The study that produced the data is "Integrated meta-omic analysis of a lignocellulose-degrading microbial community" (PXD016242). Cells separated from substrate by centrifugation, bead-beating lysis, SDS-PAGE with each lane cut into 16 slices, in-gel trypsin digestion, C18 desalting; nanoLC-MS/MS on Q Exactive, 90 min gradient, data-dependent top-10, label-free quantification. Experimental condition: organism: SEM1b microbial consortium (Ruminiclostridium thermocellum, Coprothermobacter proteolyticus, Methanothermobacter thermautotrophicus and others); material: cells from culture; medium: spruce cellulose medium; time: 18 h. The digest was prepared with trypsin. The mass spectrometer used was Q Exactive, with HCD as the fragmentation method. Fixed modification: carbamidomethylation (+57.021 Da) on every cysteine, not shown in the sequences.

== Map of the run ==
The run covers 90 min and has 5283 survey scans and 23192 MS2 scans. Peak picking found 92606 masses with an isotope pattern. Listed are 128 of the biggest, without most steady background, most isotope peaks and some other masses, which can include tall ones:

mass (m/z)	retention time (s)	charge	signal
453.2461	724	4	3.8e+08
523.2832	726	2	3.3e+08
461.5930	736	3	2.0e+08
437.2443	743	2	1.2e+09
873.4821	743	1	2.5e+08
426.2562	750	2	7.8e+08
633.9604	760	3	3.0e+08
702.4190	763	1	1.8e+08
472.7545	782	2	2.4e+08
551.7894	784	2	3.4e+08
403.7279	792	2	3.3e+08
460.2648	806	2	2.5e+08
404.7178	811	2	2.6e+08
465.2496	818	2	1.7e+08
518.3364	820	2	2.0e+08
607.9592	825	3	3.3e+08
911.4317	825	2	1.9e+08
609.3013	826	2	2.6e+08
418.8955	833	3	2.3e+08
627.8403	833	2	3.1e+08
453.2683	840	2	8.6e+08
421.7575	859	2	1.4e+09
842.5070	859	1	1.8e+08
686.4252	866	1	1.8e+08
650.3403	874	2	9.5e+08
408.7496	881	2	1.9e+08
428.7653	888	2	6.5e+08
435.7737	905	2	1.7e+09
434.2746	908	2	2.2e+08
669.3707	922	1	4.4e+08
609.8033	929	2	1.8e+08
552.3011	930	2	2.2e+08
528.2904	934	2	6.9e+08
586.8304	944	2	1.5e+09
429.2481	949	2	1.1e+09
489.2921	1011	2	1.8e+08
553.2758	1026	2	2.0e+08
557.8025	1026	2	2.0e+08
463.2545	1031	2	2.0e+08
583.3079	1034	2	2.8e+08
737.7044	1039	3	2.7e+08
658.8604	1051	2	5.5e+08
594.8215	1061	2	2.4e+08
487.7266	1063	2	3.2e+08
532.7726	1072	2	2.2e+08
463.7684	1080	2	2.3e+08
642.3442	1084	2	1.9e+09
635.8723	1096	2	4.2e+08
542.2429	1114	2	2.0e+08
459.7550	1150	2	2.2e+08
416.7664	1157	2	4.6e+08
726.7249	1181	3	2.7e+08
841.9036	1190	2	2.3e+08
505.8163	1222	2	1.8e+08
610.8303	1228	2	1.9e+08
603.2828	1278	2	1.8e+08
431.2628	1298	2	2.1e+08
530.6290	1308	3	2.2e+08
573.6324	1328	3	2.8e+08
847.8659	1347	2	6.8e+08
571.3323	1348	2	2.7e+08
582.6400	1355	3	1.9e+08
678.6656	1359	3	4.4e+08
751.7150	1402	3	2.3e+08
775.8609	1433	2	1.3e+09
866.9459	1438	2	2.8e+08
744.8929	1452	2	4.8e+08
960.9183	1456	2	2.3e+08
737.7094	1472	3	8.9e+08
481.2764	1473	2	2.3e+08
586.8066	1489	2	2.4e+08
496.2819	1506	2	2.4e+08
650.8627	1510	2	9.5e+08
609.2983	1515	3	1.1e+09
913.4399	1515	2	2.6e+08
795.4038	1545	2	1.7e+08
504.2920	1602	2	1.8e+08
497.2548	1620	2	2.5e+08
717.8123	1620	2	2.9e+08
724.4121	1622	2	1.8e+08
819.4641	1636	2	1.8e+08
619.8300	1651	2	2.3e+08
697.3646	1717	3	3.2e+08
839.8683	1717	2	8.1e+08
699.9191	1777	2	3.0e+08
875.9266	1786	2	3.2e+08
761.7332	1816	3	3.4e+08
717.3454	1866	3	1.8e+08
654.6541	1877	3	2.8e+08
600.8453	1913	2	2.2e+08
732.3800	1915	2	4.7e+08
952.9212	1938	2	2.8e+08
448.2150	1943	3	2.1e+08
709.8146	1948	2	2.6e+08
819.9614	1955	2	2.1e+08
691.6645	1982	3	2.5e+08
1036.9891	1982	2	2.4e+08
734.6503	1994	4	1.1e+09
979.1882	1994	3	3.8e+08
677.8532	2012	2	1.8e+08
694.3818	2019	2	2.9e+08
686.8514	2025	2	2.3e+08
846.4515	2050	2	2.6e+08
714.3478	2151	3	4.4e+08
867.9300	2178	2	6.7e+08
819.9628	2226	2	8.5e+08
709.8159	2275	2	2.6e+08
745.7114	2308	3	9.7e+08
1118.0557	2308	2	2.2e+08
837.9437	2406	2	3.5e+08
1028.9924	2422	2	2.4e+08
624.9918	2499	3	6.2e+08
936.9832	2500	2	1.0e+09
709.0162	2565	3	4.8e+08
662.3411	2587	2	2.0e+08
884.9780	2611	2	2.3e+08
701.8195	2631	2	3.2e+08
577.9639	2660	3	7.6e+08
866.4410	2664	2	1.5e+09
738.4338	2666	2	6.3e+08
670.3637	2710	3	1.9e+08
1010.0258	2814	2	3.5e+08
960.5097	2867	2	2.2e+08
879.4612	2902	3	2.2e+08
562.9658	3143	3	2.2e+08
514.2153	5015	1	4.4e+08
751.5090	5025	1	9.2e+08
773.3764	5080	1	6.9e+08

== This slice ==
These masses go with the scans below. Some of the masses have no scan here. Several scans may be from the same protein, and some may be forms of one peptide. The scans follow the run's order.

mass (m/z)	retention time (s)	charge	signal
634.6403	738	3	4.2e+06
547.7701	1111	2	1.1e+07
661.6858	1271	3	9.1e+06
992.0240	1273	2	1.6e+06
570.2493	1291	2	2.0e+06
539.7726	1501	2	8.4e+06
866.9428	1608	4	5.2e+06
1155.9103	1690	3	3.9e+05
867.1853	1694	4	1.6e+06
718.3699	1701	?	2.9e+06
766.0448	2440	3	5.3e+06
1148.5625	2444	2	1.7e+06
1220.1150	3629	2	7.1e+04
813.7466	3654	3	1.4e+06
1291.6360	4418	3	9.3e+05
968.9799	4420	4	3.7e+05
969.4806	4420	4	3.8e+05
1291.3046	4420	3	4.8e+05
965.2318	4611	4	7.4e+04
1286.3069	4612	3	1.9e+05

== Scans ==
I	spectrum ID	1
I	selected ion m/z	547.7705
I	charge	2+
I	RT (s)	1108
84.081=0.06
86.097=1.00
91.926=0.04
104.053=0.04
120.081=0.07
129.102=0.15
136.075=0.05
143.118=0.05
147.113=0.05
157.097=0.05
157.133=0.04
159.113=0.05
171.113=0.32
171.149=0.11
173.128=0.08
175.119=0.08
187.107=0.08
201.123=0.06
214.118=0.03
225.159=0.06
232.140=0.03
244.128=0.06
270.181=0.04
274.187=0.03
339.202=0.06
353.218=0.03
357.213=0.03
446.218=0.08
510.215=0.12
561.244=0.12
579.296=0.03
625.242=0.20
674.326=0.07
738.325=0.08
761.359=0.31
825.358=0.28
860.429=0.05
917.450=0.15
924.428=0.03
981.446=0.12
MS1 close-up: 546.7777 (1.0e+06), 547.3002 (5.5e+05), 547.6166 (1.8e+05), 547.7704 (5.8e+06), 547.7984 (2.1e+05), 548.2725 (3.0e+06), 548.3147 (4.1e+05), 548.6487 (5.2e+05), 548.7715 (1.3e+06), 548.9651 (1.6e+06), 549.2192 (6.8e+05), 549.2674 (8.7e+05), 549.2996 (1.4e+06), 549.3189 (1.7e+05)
Call: IGVSLDMM[+15.9949]GR (0.55) / IGVSLDM[+15.9949]MGR (0.40)
Source protein: A-type ATP synthase subunit B (atpB, O27035, Methanothermobacter thermautotrophicus)
Fragment annotation (first sequence):
immonium L/I 86.097
immonium M 104.053
int. GV-CO 129.102
a2 143.118
int. GV 157.097
int. VS-CO 159.113
b2 171.113
int. SL-CO 173.128
y1 175.119
int. VS 187.107
int. SL 201.123
y2 232.140
int. GVS 244.128
b3 270.181
b4-H2O 339.202
b4 357.213
y4-CH4SO 446.218
y4 510.215
y5-CH4SO 561.244
y5 625.242
y6-CH4SO 674.326
y6 738.325
y7-CH4SO 761.359
y7 825.358
y8-CH4SO 860.429
y9-CH4SO 917.450
y8 924.428
y9 981.446

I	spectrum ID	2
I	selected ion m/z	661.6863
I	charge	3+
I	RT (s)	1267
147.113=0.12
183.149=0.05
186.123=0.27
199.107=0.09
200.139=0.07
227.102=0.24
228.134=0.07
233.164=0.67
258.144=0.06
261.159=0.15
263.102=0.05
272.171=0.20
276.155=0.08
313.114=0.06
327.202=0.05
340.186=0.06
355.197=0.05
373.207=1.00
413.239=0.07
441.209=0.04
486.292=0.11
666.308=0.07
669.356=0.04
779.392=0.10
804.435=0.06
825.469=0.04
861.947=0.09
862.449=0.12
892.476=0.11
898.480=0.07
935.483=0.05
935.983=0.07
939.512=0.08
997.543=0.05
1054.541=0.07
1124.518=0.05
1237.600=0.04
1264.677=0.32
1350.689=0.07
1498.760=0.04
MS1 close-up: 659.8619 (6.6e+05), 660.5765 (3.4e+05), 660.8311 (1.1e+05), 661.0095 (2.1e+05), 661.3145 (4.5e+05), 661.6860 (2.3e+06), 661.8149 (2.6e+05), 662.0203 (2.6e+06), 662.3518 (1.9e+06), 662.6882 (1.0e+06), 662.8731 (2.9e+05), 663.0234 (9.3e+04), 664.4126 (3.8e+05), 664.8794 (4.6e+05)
Call: IFDGTGKPIDGGPEIIPEK (0.99)
Source protein: A-type ATP synthase subunit B (atpB, O27035, Methanothermobacter thermautotrophicus)
Fragment annotation:
y1 147.113
int. GK 186.123
int. PE-CO 199.107
int. PE 227.102
a2 233.164
y2-H2O 258.144
b2 261.159
int. FD 263.102
y2 276.155
int. PEI 340.186
y3-H2O 355.197
y3 373.207
y7++ 413.239
y4 486.292
y16++ 804.435
y7 825.469
y17++ 861.947
y17++ M+1 862.449
y18++ 935.483
y18++ M+1 935.983
y9 939.512
y10 1054.541
y12 1264.677

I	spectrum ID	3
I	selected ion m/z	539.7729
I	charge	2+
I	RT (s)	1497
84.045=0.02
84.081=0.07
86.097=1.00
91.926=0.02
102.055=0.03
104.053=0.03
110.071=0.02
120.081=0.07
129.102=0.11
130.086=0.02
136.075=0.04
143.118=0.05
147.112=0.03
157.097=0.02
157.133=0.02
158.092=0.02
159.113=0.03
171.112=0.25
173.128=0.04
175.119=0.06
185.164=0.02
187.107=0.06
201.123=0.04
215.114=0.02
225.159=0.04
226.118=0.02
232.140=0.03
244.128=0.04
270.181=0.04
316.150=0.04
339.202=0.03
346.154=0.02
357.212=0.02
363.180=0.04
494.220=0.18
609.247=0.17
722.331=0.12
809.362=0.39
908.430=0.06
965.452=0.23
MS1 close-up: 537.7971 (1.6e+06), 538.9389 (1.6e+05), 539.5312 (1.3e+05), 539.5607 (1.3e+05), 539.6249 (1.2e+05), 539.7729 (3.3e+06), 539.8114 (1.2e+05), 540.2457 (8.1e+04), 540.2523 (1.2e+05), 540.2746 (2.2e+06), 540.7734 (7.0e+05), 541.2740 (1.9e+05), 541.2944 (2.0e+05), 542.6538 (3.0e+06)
Call: IGVSLDMMGR (0.99)
Source protein: A-type ATP synthase subunit B (atpB, O27035, Methanothermobacter thermautotrophicus)
Fragment annotation:
immonium L/I 86.097
immonium M 104.053
int. GV-CO 129.102
a2 143.118
int. GV 157.097
y1-NH3 158.092
int. VS-CO 159.113
b2 171.112
int. SL-CO 173.128
y1 175.119
int. VS 187.107
int. SL 201.123
y2-NH3 215.114
int. GVS-H2O 226.118
y2 232.140
int. GVS 244.128
b3 270.181
int. SLD 316.150
b4-H2O 339.202
y3-NH3 346.154
b4 357.212
y3 363.180
y4 494.220
y5 609.247
y6 722.331
y7 809.362
y8 908.430
y9 965.452

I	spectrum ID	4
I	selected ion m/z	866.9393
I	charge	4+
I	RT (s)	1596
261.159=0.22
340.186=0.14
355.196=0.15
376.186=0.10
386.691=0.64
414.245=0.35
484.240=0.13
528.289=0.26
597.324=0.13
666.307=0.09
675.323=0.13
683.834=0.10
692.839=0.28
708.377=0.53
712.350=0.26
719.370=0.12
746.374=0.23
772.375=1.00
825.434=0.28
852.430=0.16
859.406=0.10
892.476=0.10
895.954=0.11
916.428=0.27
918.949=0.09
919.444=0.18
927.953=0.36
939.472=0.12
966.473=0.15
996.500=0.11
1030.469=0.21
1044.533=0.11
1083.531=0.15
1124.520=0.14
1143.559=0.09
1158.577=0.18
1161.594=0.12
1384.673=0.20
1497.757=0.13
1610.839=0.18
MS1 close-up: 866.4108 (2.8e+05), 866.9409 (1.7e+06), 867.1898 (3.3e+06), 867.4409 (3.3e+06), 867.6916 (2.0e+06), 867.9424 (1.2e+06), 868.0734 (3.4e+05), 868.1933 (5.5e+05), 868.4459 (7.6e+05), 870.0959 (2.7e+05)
Call: IFDGTGKPIDGGPEIIPEKELDINGSPM[+15.9949]NPAAR (0.99)
Source protein: A-type ATP synthase subunit B (atpB, O27035, Methanothermobacter thermautotrophicus)
Fragment annotation:
b2 261.159
int. PEI 340.186
int. PEK 355.196
b3 376.186
y7++ 386.691
y4 414.245
int. PEKE 484.240
y5 528.289
int. PEKEL 597.324
y6 675.323
b14-H2O++ 683.834
b14++ 692.839
y7-CH4SO 708.377
int. PEKELD 712.350
b7 719.370
y7 772.375
y9-CH4SO 852.430
y8 859.406
y17-CH4SO++ 895.954
y9 916.428
y17-H2O++ 918.949
y17-NH3++ 919.444
y17++ 927.953
y10-CH4SO 966.473
y10 1030.469
b10 1044.533
y11 1143.559
b12 1158.577
b22++ 1161.594
b14 1384.673
b15 1497.757
b16 1610.839

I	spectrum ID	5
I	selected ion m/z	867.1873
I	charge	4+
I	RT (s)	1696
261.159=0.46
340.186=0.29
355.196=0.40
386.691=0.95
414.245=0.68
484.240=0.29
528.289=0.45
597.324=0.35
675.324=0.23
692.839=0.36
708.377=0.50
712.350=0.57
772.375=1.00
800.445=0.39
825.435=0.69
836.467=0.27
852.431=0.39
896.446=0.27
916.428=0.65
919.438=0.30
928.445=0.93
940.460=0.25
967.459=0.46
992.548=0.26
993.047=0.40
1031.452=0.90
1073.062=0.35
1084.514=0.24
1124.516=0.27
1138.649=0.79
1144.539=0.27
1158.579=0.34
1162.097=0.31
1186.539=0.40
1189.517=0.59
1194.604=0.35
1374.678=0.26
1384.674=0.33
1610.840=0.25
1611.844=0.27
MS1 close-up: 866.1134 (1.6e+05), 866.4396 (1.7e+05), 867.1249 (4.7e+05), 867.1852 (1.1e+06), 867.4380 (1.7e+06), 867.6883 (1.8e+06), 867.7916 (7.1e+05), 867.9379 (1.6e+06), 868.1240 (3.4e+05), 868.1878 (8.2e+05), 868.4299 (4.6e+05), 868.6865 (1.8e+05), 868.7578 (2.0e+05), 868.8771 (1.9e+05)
Relative to scan 4, the neutral mass is about 0.99 Da heavier. Recurring here: scan 4's b14++, b16, y4, y5, y6, y7, y7++ and y9. Moved by the same mass, divided by the ion's charge: scan 4's y10 to 1031.452, y11 to 1144.539, y17++ to 928.445.
Call: IFDGTGKPIDGGPEIIPEKELDIN[+0.9840]GSPM[+15.9949]NPAAR (0.90)
Source protein: A-type ATP synthase subunit B (atpB, O27035, Methanothermobacter thermautotrophicus)
Fragment annotation:
b2 261.159
int. PEI 340.186
int. PEK 355.196
y7++ 386.691
y4 414.245
int. PEKE 484.240
y5 528.289
int. PEKEL 597.324
y6 675.324
b14++ 692.839
y7-CH4SO 708.377
int. PEKELD 712.350
y7 772.375
y9-CH4SO 852.431
y17-CH4SO++ 896.446
y9 916.428
y17-H2O++ 919.438
y17++ 928.445
y10-CH4SO 967.459
y10 1031.452
y11 1144.539
b12 1158.579
b14 1384.674
b16 1610.840
b16 M+1 1611.844

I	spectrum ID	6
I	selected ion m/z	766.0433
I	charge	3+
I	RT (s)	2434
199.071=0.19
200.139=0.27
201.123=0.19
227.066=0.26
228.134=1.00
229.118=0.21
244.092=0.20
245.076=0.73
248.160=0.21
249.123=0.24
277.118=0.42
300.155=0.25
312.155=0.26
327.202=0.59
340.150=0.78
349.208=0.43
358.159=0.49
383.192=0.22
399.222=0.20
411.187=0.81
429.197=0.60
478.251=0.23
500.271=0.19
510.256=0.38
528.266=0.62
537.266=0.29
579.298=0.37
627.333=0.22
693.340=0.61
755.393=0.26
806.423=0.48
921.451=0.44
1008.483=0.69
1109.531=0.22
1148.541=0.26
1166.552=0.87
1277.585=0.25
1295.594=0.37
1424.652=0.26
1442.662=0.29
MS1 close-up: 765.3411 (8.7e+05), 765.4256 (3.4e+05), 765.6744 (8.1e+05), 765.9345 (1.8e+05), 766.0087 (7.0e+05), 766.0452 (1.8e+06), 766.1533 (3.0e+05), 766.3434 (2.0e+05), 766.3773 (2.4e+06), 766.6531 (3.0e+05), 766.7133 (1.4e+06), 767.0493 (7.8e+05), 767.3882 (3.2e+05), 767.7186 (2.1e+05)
Call: EDLAVVQVFEGTSDLNTETTK (0.99)
Source protein: A-type ATP synthase subunit B (atpB, O27035, Methanothermobacter thermautotrophicus)
Fragment annotation:
int. VQ-CO 200.139
int. DL-CO 201.123
b2-H2O 227.066
int. VQ 228.134
int. DL 229.118
b2 245.076
y2 248.160
int. FE-CO 249.123
int. FE 277.118
int. DLA 300.155
int. VVQ 327.202
b3-H2O 340.150
y3 349.208
b3 358.159
int. DLAV 399.222
b4-H2O 411.187
b4 429.197
y4 478.251
a5 500.271
b5-H2O 510.256
b5 528.266
y5 579.298
b6 627.333
y6 693.340
b7 755.393
y7 806.423
y8 921.451
y9 1008.483
y10 1109.531
y11-H2O 1148.541
y11 1166.552
y12-H2O 1277.585
y12 1295.594
y13-H2O 1424.652
y13 1442.662

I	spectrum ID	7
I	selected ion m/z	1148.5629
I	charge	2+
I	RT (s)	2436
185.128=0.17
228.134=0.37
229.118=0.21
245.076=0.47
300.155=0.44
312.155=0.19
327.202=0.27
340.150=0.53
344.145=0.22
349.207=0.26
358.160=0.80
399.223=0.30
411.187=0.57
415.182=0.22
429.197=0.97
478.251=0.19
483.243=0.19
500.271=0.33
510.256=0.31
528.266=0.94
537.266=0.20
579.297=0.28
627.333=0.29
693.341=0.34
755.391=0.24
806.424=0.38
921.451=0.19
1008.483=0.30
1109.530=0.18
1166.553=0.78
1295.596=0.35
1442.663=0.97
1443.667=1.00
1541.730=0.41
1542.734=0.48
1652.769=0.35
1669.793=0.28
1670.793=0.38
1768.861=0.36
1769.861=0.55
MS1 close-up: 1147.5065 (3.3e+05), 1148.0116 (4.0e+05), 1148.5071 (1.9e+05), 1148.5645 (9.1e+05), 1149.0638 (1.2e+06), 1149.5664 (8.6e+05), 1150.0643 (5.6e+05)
Same neutral mass as scan 6, at another charge and at about the same time. Recurring here: scan 6's y6, y7, y8, y9, y10, y11, y12 and y13.
Call: EDLAVVQVFEGTSDLNTETTK (0.99)
Source protein: A-type ATP synthase subunit B (atpB, O27035, Methanothermobacter thermautotrophicus)
Fragment annotation:
int. LA 185.128
int. VQ 228.134
int. DL 229.118
b2 245.076
int. DLA 300.155
int. VVQ 327.202
b3-H2O 340.150
y3 349.207
b3 358.160
int. DLAV 399.223
b4-H2O 411.187
b4 429.197
y4 478.251
a5 500.271
b5-H2O 510.256
b5 528.266
y5 579.297
b6 627.333
y6 693.341
b7 755.391
y7 806.424
y8 921.451
y9 1008.483
y10 1109.530
y11 1166.553
y12 1295.596
y13 1442.663
y13 M+1 1443.667
y14 1541.730
y14 M+1 1542.734
y15-NH3 1652.769
y15 1669.793
y15 M+1 1670.793
y16 1768.861
y16 M+1 1769.861

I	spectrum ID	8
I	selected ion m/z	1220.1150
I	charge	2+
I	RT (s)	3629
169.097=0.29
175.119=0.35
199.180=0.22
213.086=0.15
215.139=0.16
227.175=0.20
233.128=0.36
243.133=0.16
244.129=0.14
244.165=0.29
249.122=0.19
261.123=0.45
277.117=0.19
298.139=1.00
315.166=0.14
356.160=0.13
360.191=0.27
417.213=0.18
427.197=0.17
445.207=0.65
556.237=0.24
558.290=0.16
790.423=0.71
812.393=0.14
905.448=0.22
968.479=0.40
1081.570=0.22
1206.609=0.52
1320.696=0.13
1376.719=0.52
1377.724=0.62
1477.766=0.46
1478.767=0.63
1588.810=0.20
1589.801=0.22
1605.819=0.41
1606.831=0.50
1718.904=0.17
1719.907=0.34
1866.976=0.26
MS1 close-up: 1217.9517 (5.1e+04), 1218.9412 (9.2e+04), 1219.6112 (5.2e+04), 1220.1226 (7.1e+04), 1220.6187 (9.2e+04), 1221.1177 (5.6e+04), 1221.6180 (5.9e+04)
Call: EFPAEFIQTGISTIDGMNTLVR (0.90)
Source protein: A-type ATP synthase subunit B (atpB, O27035, Methanothermobacter thermautotrophicus)
Fragment annotation:
int. PA 169.097
y1 175.119
int. TI 215.139
a2 249.122
b2 277.117
int. PAE 298.139
b3-H2O 356.160
a4 417.213
b4-H2O 427.197
b4 445.207
b5-H2O 556.237
int. PAEFI 558.290
y7 790.423
y8 905.448
y11 1206.609
y13 1376.719
y13 M+1 1377.724
y14 1477.766
y14 M+1 1478.767
y15 1605.819
y15 M+1 1606.831
y16 1718.904
y16 M+1 1719.907

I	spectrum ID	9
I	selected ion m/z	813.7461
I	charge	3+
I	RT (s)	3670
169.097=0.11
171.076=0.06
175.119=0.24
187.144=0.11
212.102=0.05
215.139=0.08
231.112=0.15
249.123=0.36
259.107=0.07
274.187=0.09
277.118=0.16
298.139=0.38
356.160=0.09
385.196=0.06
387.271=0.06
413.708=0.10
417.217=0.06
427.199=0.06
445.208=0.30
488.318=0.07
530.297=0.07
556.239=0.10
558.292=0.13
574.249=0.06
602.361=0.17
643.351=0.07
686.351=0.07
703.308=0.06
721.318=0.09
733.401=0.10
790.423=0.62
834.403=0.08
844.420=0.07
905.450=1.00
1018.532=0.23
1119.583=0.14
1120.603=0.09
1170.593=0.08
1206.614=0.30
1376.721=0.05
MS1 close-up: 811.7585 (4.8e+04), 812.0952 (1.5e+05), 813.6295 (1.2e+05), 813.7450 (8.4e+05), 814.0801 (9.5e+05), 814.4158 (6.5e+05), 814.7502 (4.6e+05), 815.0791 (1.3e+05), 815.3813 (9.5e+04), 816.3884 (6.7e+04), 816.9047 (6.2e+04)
Same neutral mass as scan 8, at another charge. Recurring here: that scan's b2, b4, y1, y7, y8, y11 and y13.
Call: EFPAEFIQTGISTIDGMNTLVR (0.99)
Source protein: A-type ATP synthase subunit B (atpB, O27035, Methanothermobacter thermautotrophicus)
Fragment annotation:
int. PA 169.097
y1 175.119
int. TI-CO 187.144
int. TI 215.139
a2 249.123
b2-H2O 259.107
y2 274.187
b2 277.118
int. PAE 298.139
b3-H2O 356.160
y3 387.271
b4-H2O 427.199
b4 445.208
y4 488.318
b5-H2O 556.239
int. PAEFI 558.292
b5 574.249
y5 602.361
int. PAEFIQ 686.351
b6-H2O 703.308
b6 721.318
y6 733.401
y7 790.423
b7 834.403
y8 905.450
y9 1018.532
y10 1119.583
y11 1206.614
y13 1376.721

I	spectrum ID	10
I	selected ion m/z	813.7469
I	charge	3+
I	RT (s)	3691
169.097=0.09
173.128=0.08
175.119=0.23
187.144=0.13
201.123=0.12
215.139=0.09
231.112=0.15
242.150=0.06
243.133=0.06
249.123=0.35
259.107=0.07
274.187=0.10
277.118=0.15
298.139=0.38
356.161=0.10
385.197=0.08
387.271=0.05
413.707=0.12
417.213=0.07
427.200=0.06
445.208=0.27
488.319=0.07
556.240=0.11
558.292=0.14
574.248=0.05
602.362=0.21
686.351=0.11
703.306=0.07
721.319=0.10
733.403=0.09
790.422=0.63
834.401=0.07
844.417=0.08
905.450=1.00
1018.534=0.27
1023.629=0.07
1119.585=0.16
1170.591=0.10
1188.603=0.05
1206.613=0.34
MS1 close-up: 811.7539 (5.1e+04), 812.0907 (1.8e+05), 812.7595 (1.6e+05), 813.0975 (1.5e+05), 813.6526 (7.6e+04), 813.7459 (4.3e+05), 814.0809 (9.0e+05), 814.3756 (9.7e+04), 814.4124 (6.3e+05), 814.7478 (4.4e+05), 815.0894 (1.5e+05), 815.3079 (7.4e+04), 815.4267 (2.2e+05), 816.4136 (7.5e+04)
Same precursor as scan 9 and at about the same time. Shared peaks include scan 9's y4, y5, y6, y7, y8, y9, y10 and y11.
Call: EFPAEFIQTGISTIDGMNTLVR (0.99)
Source protein: A-type ATP synthase subunit B (atpB, O27035, Methanothermobacter thermautotrophicus)
Fragment annotation:
int. PA 169.097
int. IS-CO 173.128
y1 175.119
int. TI-CO 187.144
int. IS 201.123
int. TI 215.139
int. IQ 242.150
a2 249.123
b2-H2O 259.107
y2 274.187
b2 277.118
int. PAE 298.139
b3-H2O 356.161
y3 387.271
a4 417.213
b4-H2O 427.200
b4 445.208
y4 488.319
b5-H2O 556.240
int. PAEFI 558.292
b5 574.248
y5 602.362
int. PAEFIQ 686.351
b6-H2O 703.306
b6 721.319
y6 733.403
y7 790.422
b7 834.401
y8 905.450
y9 1018.534
y10 1119.585
y11-H2O 1188.603
y11 1206.613

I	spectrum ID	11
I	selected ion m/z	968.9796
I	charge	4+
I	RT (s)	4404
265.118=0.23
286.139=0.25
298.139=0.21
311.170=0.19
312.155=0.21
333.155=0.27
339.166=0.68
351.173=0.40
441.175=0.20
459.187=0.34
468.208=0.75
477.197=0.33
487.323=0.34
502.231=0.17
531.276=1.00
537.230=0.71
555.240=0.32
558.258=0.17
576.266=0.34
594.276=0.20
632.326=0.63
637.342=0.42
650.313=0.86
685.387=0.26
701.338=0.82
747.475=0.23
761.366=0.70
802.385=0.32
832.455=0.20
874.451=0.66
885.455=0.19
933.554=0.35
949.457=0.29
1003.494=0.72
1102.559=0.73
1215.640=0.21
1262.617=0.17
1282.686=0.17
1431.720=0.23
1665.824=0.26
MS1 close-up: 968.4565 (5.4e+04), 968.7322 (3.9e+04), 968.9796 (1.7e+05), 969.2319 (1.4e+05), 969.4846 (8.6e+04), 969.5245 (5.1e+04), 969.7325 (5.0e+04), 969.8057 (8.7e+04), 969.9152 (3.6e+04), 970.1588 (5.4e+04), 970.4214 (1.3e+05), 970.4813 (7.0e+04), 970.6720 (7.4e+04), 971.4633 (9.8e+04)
Call: EYTTVTEVSGPLM[+15.9949]IVEGVEGVAYSEIVEIETPTGEK picked at isotope +1 (0.85)
Source protein: A-type ATP synthase subunit B (atpB, O27035, Methanothermobacter thermautotrophicus)
Fragment annotation:
a2 265.118
int. VEG 286.139
b4-H2O 477.197
y5 531.276
b5-H2O 576.266
b5 594.276
y6 632.326
y7 761.366
y8 874.451
y9 1003.494
y10 1102.559
y11 1215.640
y13 1431.720
y15 1665.824

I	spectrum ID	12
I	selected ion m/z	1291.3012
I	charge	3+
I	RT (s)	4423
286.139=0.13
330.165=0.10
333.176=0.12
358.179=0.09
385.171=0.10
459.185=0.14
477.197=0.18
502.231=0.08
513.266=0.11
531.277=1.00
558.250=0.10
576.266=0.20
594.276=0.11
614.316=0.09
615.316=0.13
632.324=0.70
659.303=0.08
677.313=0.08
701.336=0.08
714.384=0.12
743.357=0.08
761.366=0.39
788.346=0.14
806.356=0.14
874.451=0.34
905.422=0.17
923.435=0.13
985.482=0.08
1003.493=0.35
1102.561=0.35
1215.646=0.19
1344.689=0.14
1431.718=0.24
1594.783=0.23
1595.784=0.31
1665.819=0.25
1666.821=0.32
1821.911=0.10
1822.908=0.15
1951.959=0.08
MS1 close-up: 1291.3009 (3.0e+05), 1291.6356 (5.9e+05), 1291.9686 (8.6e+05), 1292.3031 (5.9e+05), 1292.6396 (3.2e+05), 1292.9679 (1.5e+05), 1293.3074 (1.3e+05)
Call: EYTTVTEVSGPLM[+15.9949]IVEGVEGVAYSEIVEIETPTGEK (0.90)
Source protein: A-type ATP synthase subunit B (atpB, O27035, Methanothermobacter thermautotrophicus)
Fragment annotation:
int. VEG 286.139
int. VTE 330.165
y3 333.176
int. PLM[+15.9949] 358.179
int. PTGE 385.171
b4-H2O 477.197
y5-H2O 513.266
y5 531.277
b5-H2O 576.266
b5 594.276
y6-H2O 614.316
y6 632.324
b6-H2O 677.313
y7-H2O 743.357
y7 761.366
b7-H2O 806.356
y8 874.451
b8-H2O 905.422
b8 923.435
y9-H2O 985.482
y9 1003.493
y10 1102.561
y11 1215.646
y12 1344.689
y13 1431.718
y14 1594.783
y14 M+1 1595.784
y15 1665.819
y15 M+1 1666.821
y17 1821.911
y17 M+1 1822.908

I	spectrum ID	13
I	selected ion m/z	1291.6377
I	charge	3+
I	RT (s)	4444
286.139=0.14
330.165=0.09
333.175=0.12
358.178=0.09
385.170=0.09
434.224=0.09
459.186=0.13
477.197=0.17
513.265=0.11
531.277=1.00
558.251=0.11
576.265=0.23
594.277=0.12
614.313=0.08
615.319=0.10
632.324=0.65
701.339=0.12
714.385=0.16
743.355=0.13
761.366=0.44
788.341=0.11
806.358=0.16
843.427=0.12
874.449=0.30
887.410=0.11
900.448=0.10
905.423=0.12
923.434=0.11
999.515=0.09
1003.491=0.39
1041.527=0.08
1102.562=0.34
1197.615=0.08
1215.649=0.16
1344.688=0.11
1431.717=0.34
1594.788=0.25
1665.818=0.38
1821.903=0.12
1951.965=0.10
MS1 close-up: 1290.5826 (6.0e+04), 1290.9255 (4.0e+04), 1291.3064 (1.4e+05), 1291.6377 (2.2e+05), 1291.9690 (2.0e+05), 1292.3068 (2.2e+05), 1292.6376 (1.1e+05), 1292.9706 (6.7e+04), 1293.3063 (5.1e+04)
Call: EYTTVTEVSGPLM[+15.9949]IVEGVEGVAYSEIVEIETPTGEK picked at isotope +1 (0.85)
Source protein: A-type ATP synthase subunit B (atpB, O27035, Methanothermobacter thermautotrophicus)
Fragment annotation:
int. VEG 286.139
int. VTE 330.165
y3 333.175
int. PLM[+15.9949] 358.178
int. PTGE 385.170
y4 434.224
b4-H2O 477.197
y5-H2O 513.265
y5 531.277
b5-H2O 576.265
b5 594.277
y6-H2O 614.313
y6-H2O M+1 615.319
y6 632.324
y7-H2O 743.355
y7 761.366
b7-H2O 806.358
y8 874.449
b8-H2O 905.423
b8 923.434
y9 1003.491
y10 1102.562
y11 1215.649
y12 1344.688
y13 1431.717
y14 1594.788
y15 1665.818
y17 1821.903

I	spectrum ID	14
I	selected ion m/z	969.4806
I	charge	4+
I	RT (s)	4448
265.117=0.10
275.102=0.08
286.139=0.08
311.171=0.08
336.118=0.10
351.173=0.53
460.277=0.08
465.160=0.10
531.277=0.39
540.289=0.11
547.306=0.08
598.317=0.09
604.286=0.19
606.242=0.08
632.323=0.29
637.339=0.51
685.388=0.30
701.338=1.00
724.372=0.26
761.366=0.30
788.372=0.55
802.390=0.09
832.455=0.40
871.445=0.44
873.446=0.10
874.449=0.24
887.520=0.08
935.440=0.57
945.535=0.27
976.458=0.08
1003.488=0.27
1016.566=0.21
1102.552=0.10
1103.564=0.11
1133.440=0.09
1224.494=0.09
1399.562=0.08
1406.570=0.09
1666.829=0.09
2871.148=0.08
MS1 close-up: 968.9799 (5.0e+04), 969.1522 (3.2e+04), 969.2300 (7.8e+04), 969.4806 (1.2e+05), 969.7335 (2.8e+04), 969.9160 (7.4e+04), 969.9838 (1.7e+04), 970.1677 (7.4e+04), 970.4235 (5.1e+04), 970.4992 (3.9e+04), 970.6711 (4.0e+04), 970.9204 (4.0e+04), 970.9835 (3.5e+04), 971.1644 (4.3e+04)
Call: EYTTVTEVSGPLM[+15.9949]IVEGVEGVAYSEIVEIETPTGEK picked at isotope +3 (0.60)
Source protein: A-type ATP synthase subunit B (atpB, O27035, Methanothermobacter thermautotrophicus), if the peptide is right
Fragment annotation:
a2 265.117
b2-H2O 275.102
int. VEG 286.139
y5 531.277
y6 632.323
y7 761.366
y8 874.449
y9 1003.488
y10 1102.552
y10 M+1 1103.564

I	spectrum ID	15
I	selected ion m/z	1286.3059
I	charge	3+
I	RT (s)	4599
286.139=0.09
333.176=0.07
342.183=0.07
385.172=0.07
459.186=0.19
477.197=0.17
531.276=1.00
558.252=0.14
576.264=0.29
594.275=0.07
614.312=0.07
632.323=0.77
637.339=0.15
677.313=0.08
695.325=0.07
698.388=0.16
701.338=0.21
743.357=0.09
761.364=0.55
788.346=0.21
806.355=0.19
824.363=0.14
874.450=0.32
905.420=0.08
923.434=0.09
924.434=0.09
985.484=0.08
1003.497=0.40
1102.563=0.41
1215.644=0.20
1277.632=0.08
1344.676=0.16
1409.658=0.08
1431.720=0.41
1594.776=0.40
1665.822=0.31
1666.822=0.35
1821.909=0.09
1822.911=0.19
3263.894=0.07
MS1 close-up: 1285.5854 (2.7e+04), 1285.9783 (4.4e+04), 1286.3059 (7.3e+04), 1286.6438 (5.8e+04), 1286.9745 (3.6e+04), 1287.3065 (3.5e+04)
Call: EYTTVTEVSGPLMIVEGVEGVAYSEIVEIETPTGEK picked at isotope +1 (0.99)
Source protein: A-type ATP synthase subunit B (atpB, O27035, Methanothermobacter thermautotrophicus)
Fragment annotation:
int. VEG 286.139
y3 333.176
int. PLM 342.183
int. PTGE 385.172
b4-H2O 477.197
y5 531.276
b5-H2O 576.264
b5 594.275
y6-H2O 614.312
y6 632.323
b6-H2O 677.313
b6 695.325
y7-H2O 743.357
y7 761.364
b7-H2O 806.355
b7 824.363
y8 874.450
b8-H2O 905.420
b8 923.434
b8 M+1 924.434
y9-H2O 985.484
y9 1003.497
y10 1102.563
y11 1215.644
b12 1277.632
y12 1344.676
y13 1431.720
y14 1594.776
y15 1665.822
y15 M+1 1666.822
y17 1821.909
y17 M+1 1822.911

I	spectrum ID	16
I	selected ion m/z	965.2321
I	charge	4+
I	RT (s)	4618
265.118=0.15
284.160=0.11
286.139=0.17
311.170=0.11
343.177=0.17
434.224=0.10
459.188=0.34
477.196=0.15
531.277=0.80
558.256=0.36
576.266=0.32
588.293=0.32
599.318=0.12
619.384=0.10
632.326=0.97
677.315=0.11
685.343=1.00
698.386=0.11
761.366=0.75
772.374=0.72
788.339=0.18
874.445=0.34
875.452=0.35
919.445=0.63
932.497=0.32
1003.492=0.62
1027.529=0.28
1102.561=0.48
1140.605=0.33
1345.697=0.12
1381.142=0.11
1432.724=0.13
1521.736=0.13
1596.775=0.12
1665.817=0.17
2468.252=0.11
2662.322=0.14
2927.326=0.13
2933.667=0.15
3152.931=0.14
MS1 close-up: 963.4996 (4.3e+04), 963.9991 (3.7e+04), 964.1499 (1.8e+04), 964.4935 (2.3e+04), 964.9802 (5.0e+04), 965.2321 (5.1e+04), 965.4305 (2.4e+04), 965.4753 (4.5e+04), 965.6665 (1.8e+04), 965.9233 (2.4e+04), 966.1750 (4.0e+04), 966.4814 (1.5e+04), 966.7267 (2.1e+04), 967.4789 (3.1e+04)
Call: EYTTVTEVSGPLMIVEGVEGVAYSEIVEIETPTGEK picked at isotope +2 (0.90)
Source protein: A-type ATP synthase subunit B (atpB, O27035, Methanothermobacter thermautotrophicus)
Fragment annotation:
a2 265.118
int. VEG 286.139
y4 434.224
b4-H2O 477.196
y5 531.277
b5-H2O 576.266
y11-H2O++ 599.318
y6 632.326
b6-H2O 677.315
y7 761.366
y8 874.445
y8 M+1 875.452
y9 1003.492
y10 1102.561
b14 1521.736
y15 1665.817

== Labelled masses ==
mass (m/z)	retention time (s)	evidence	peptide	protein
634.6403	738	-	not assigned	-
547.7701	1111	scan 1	IGVSLDMM[+15.9949]GR (site uncertain)	atpB
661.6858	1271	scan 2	IFDGTGKPIDGGPEIIPEK	atpB
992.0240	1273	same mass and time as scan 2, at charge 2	IFDGTGKPIDGGPEIIPEK	atpB
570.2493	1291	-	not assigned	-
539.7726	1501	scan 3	IGVSLDMMGR	atpB
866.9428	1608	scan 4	IFDGTGKPIDGGPEIIPEKELDINGSPM[+15.9949]NPAAR	atpB
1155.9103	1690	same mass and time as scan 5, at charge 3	IFDGTGKPIDGGPEIIPEKELDIN[+0.9840]GSPM[+15.9949]NPAAR	atpB
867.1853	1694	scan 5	IFDGTGKPIDGGPEIIPEKELDIN[+0.9840]GSPM[+15.9949]NPAAR	atpB
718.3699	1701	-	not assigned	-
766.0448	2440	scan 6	EDLAVVQVFEGTSDLNTETTK	atpB
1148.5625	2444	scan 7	EDLAVVQVFEGTSDLNTETTK	atpB
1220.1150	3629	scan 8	EFPAEFIQTGISTIDGMNTLVR	atpB
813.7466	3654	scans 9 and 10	EFPAEFIQTGISTIDGMNTLVR	atpB
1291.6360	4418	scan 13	EYTTVTEVSGPLM[+15.9949]IVEGVEGVAYSEIVEIETPTGEK picked at isotope +1	atpB
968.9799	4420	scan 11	EYTTVTEVSGPLM[+15.9949]IVEGVEGVAYSEIVEIETPTGEK picked at isotope +1	atpB
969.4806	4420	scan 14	EYTTVTEVSGPLM[+15.9949]IVEGVEGVAYSEIVEIETPTGEK picked at isotope +3 (uncertain)	atpB, if the peptide is right
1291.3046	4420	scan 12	EYTTVTEVSGPLM[+15.9949]IVEGVEGVAYSEIVEIETPTGEK	atpB
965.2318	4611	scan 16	EYTTVTEVSGPLMIVEGVEGVAYSEIVEIETPTGEK picked at isotope +2	atpB
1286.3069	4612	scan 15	EYTTVTEVSGPLMIVEGVEGVAYSEIVEIETPTGEK picked at isotope +1	atpB

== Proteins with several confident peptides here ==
- Scans 1, 2, 3, 4, 5, 6, 7, 8, 9, 10, 11, 12, 13, 15 and 16: 6 peptides of A-type ATP synthase subunit B (atpB, O27035, Methanothermobacter thermautotrophicus). These scans cover residues 9-44, 54-74 and 84-148 of its 463 residues. Scan 14 may belong here too.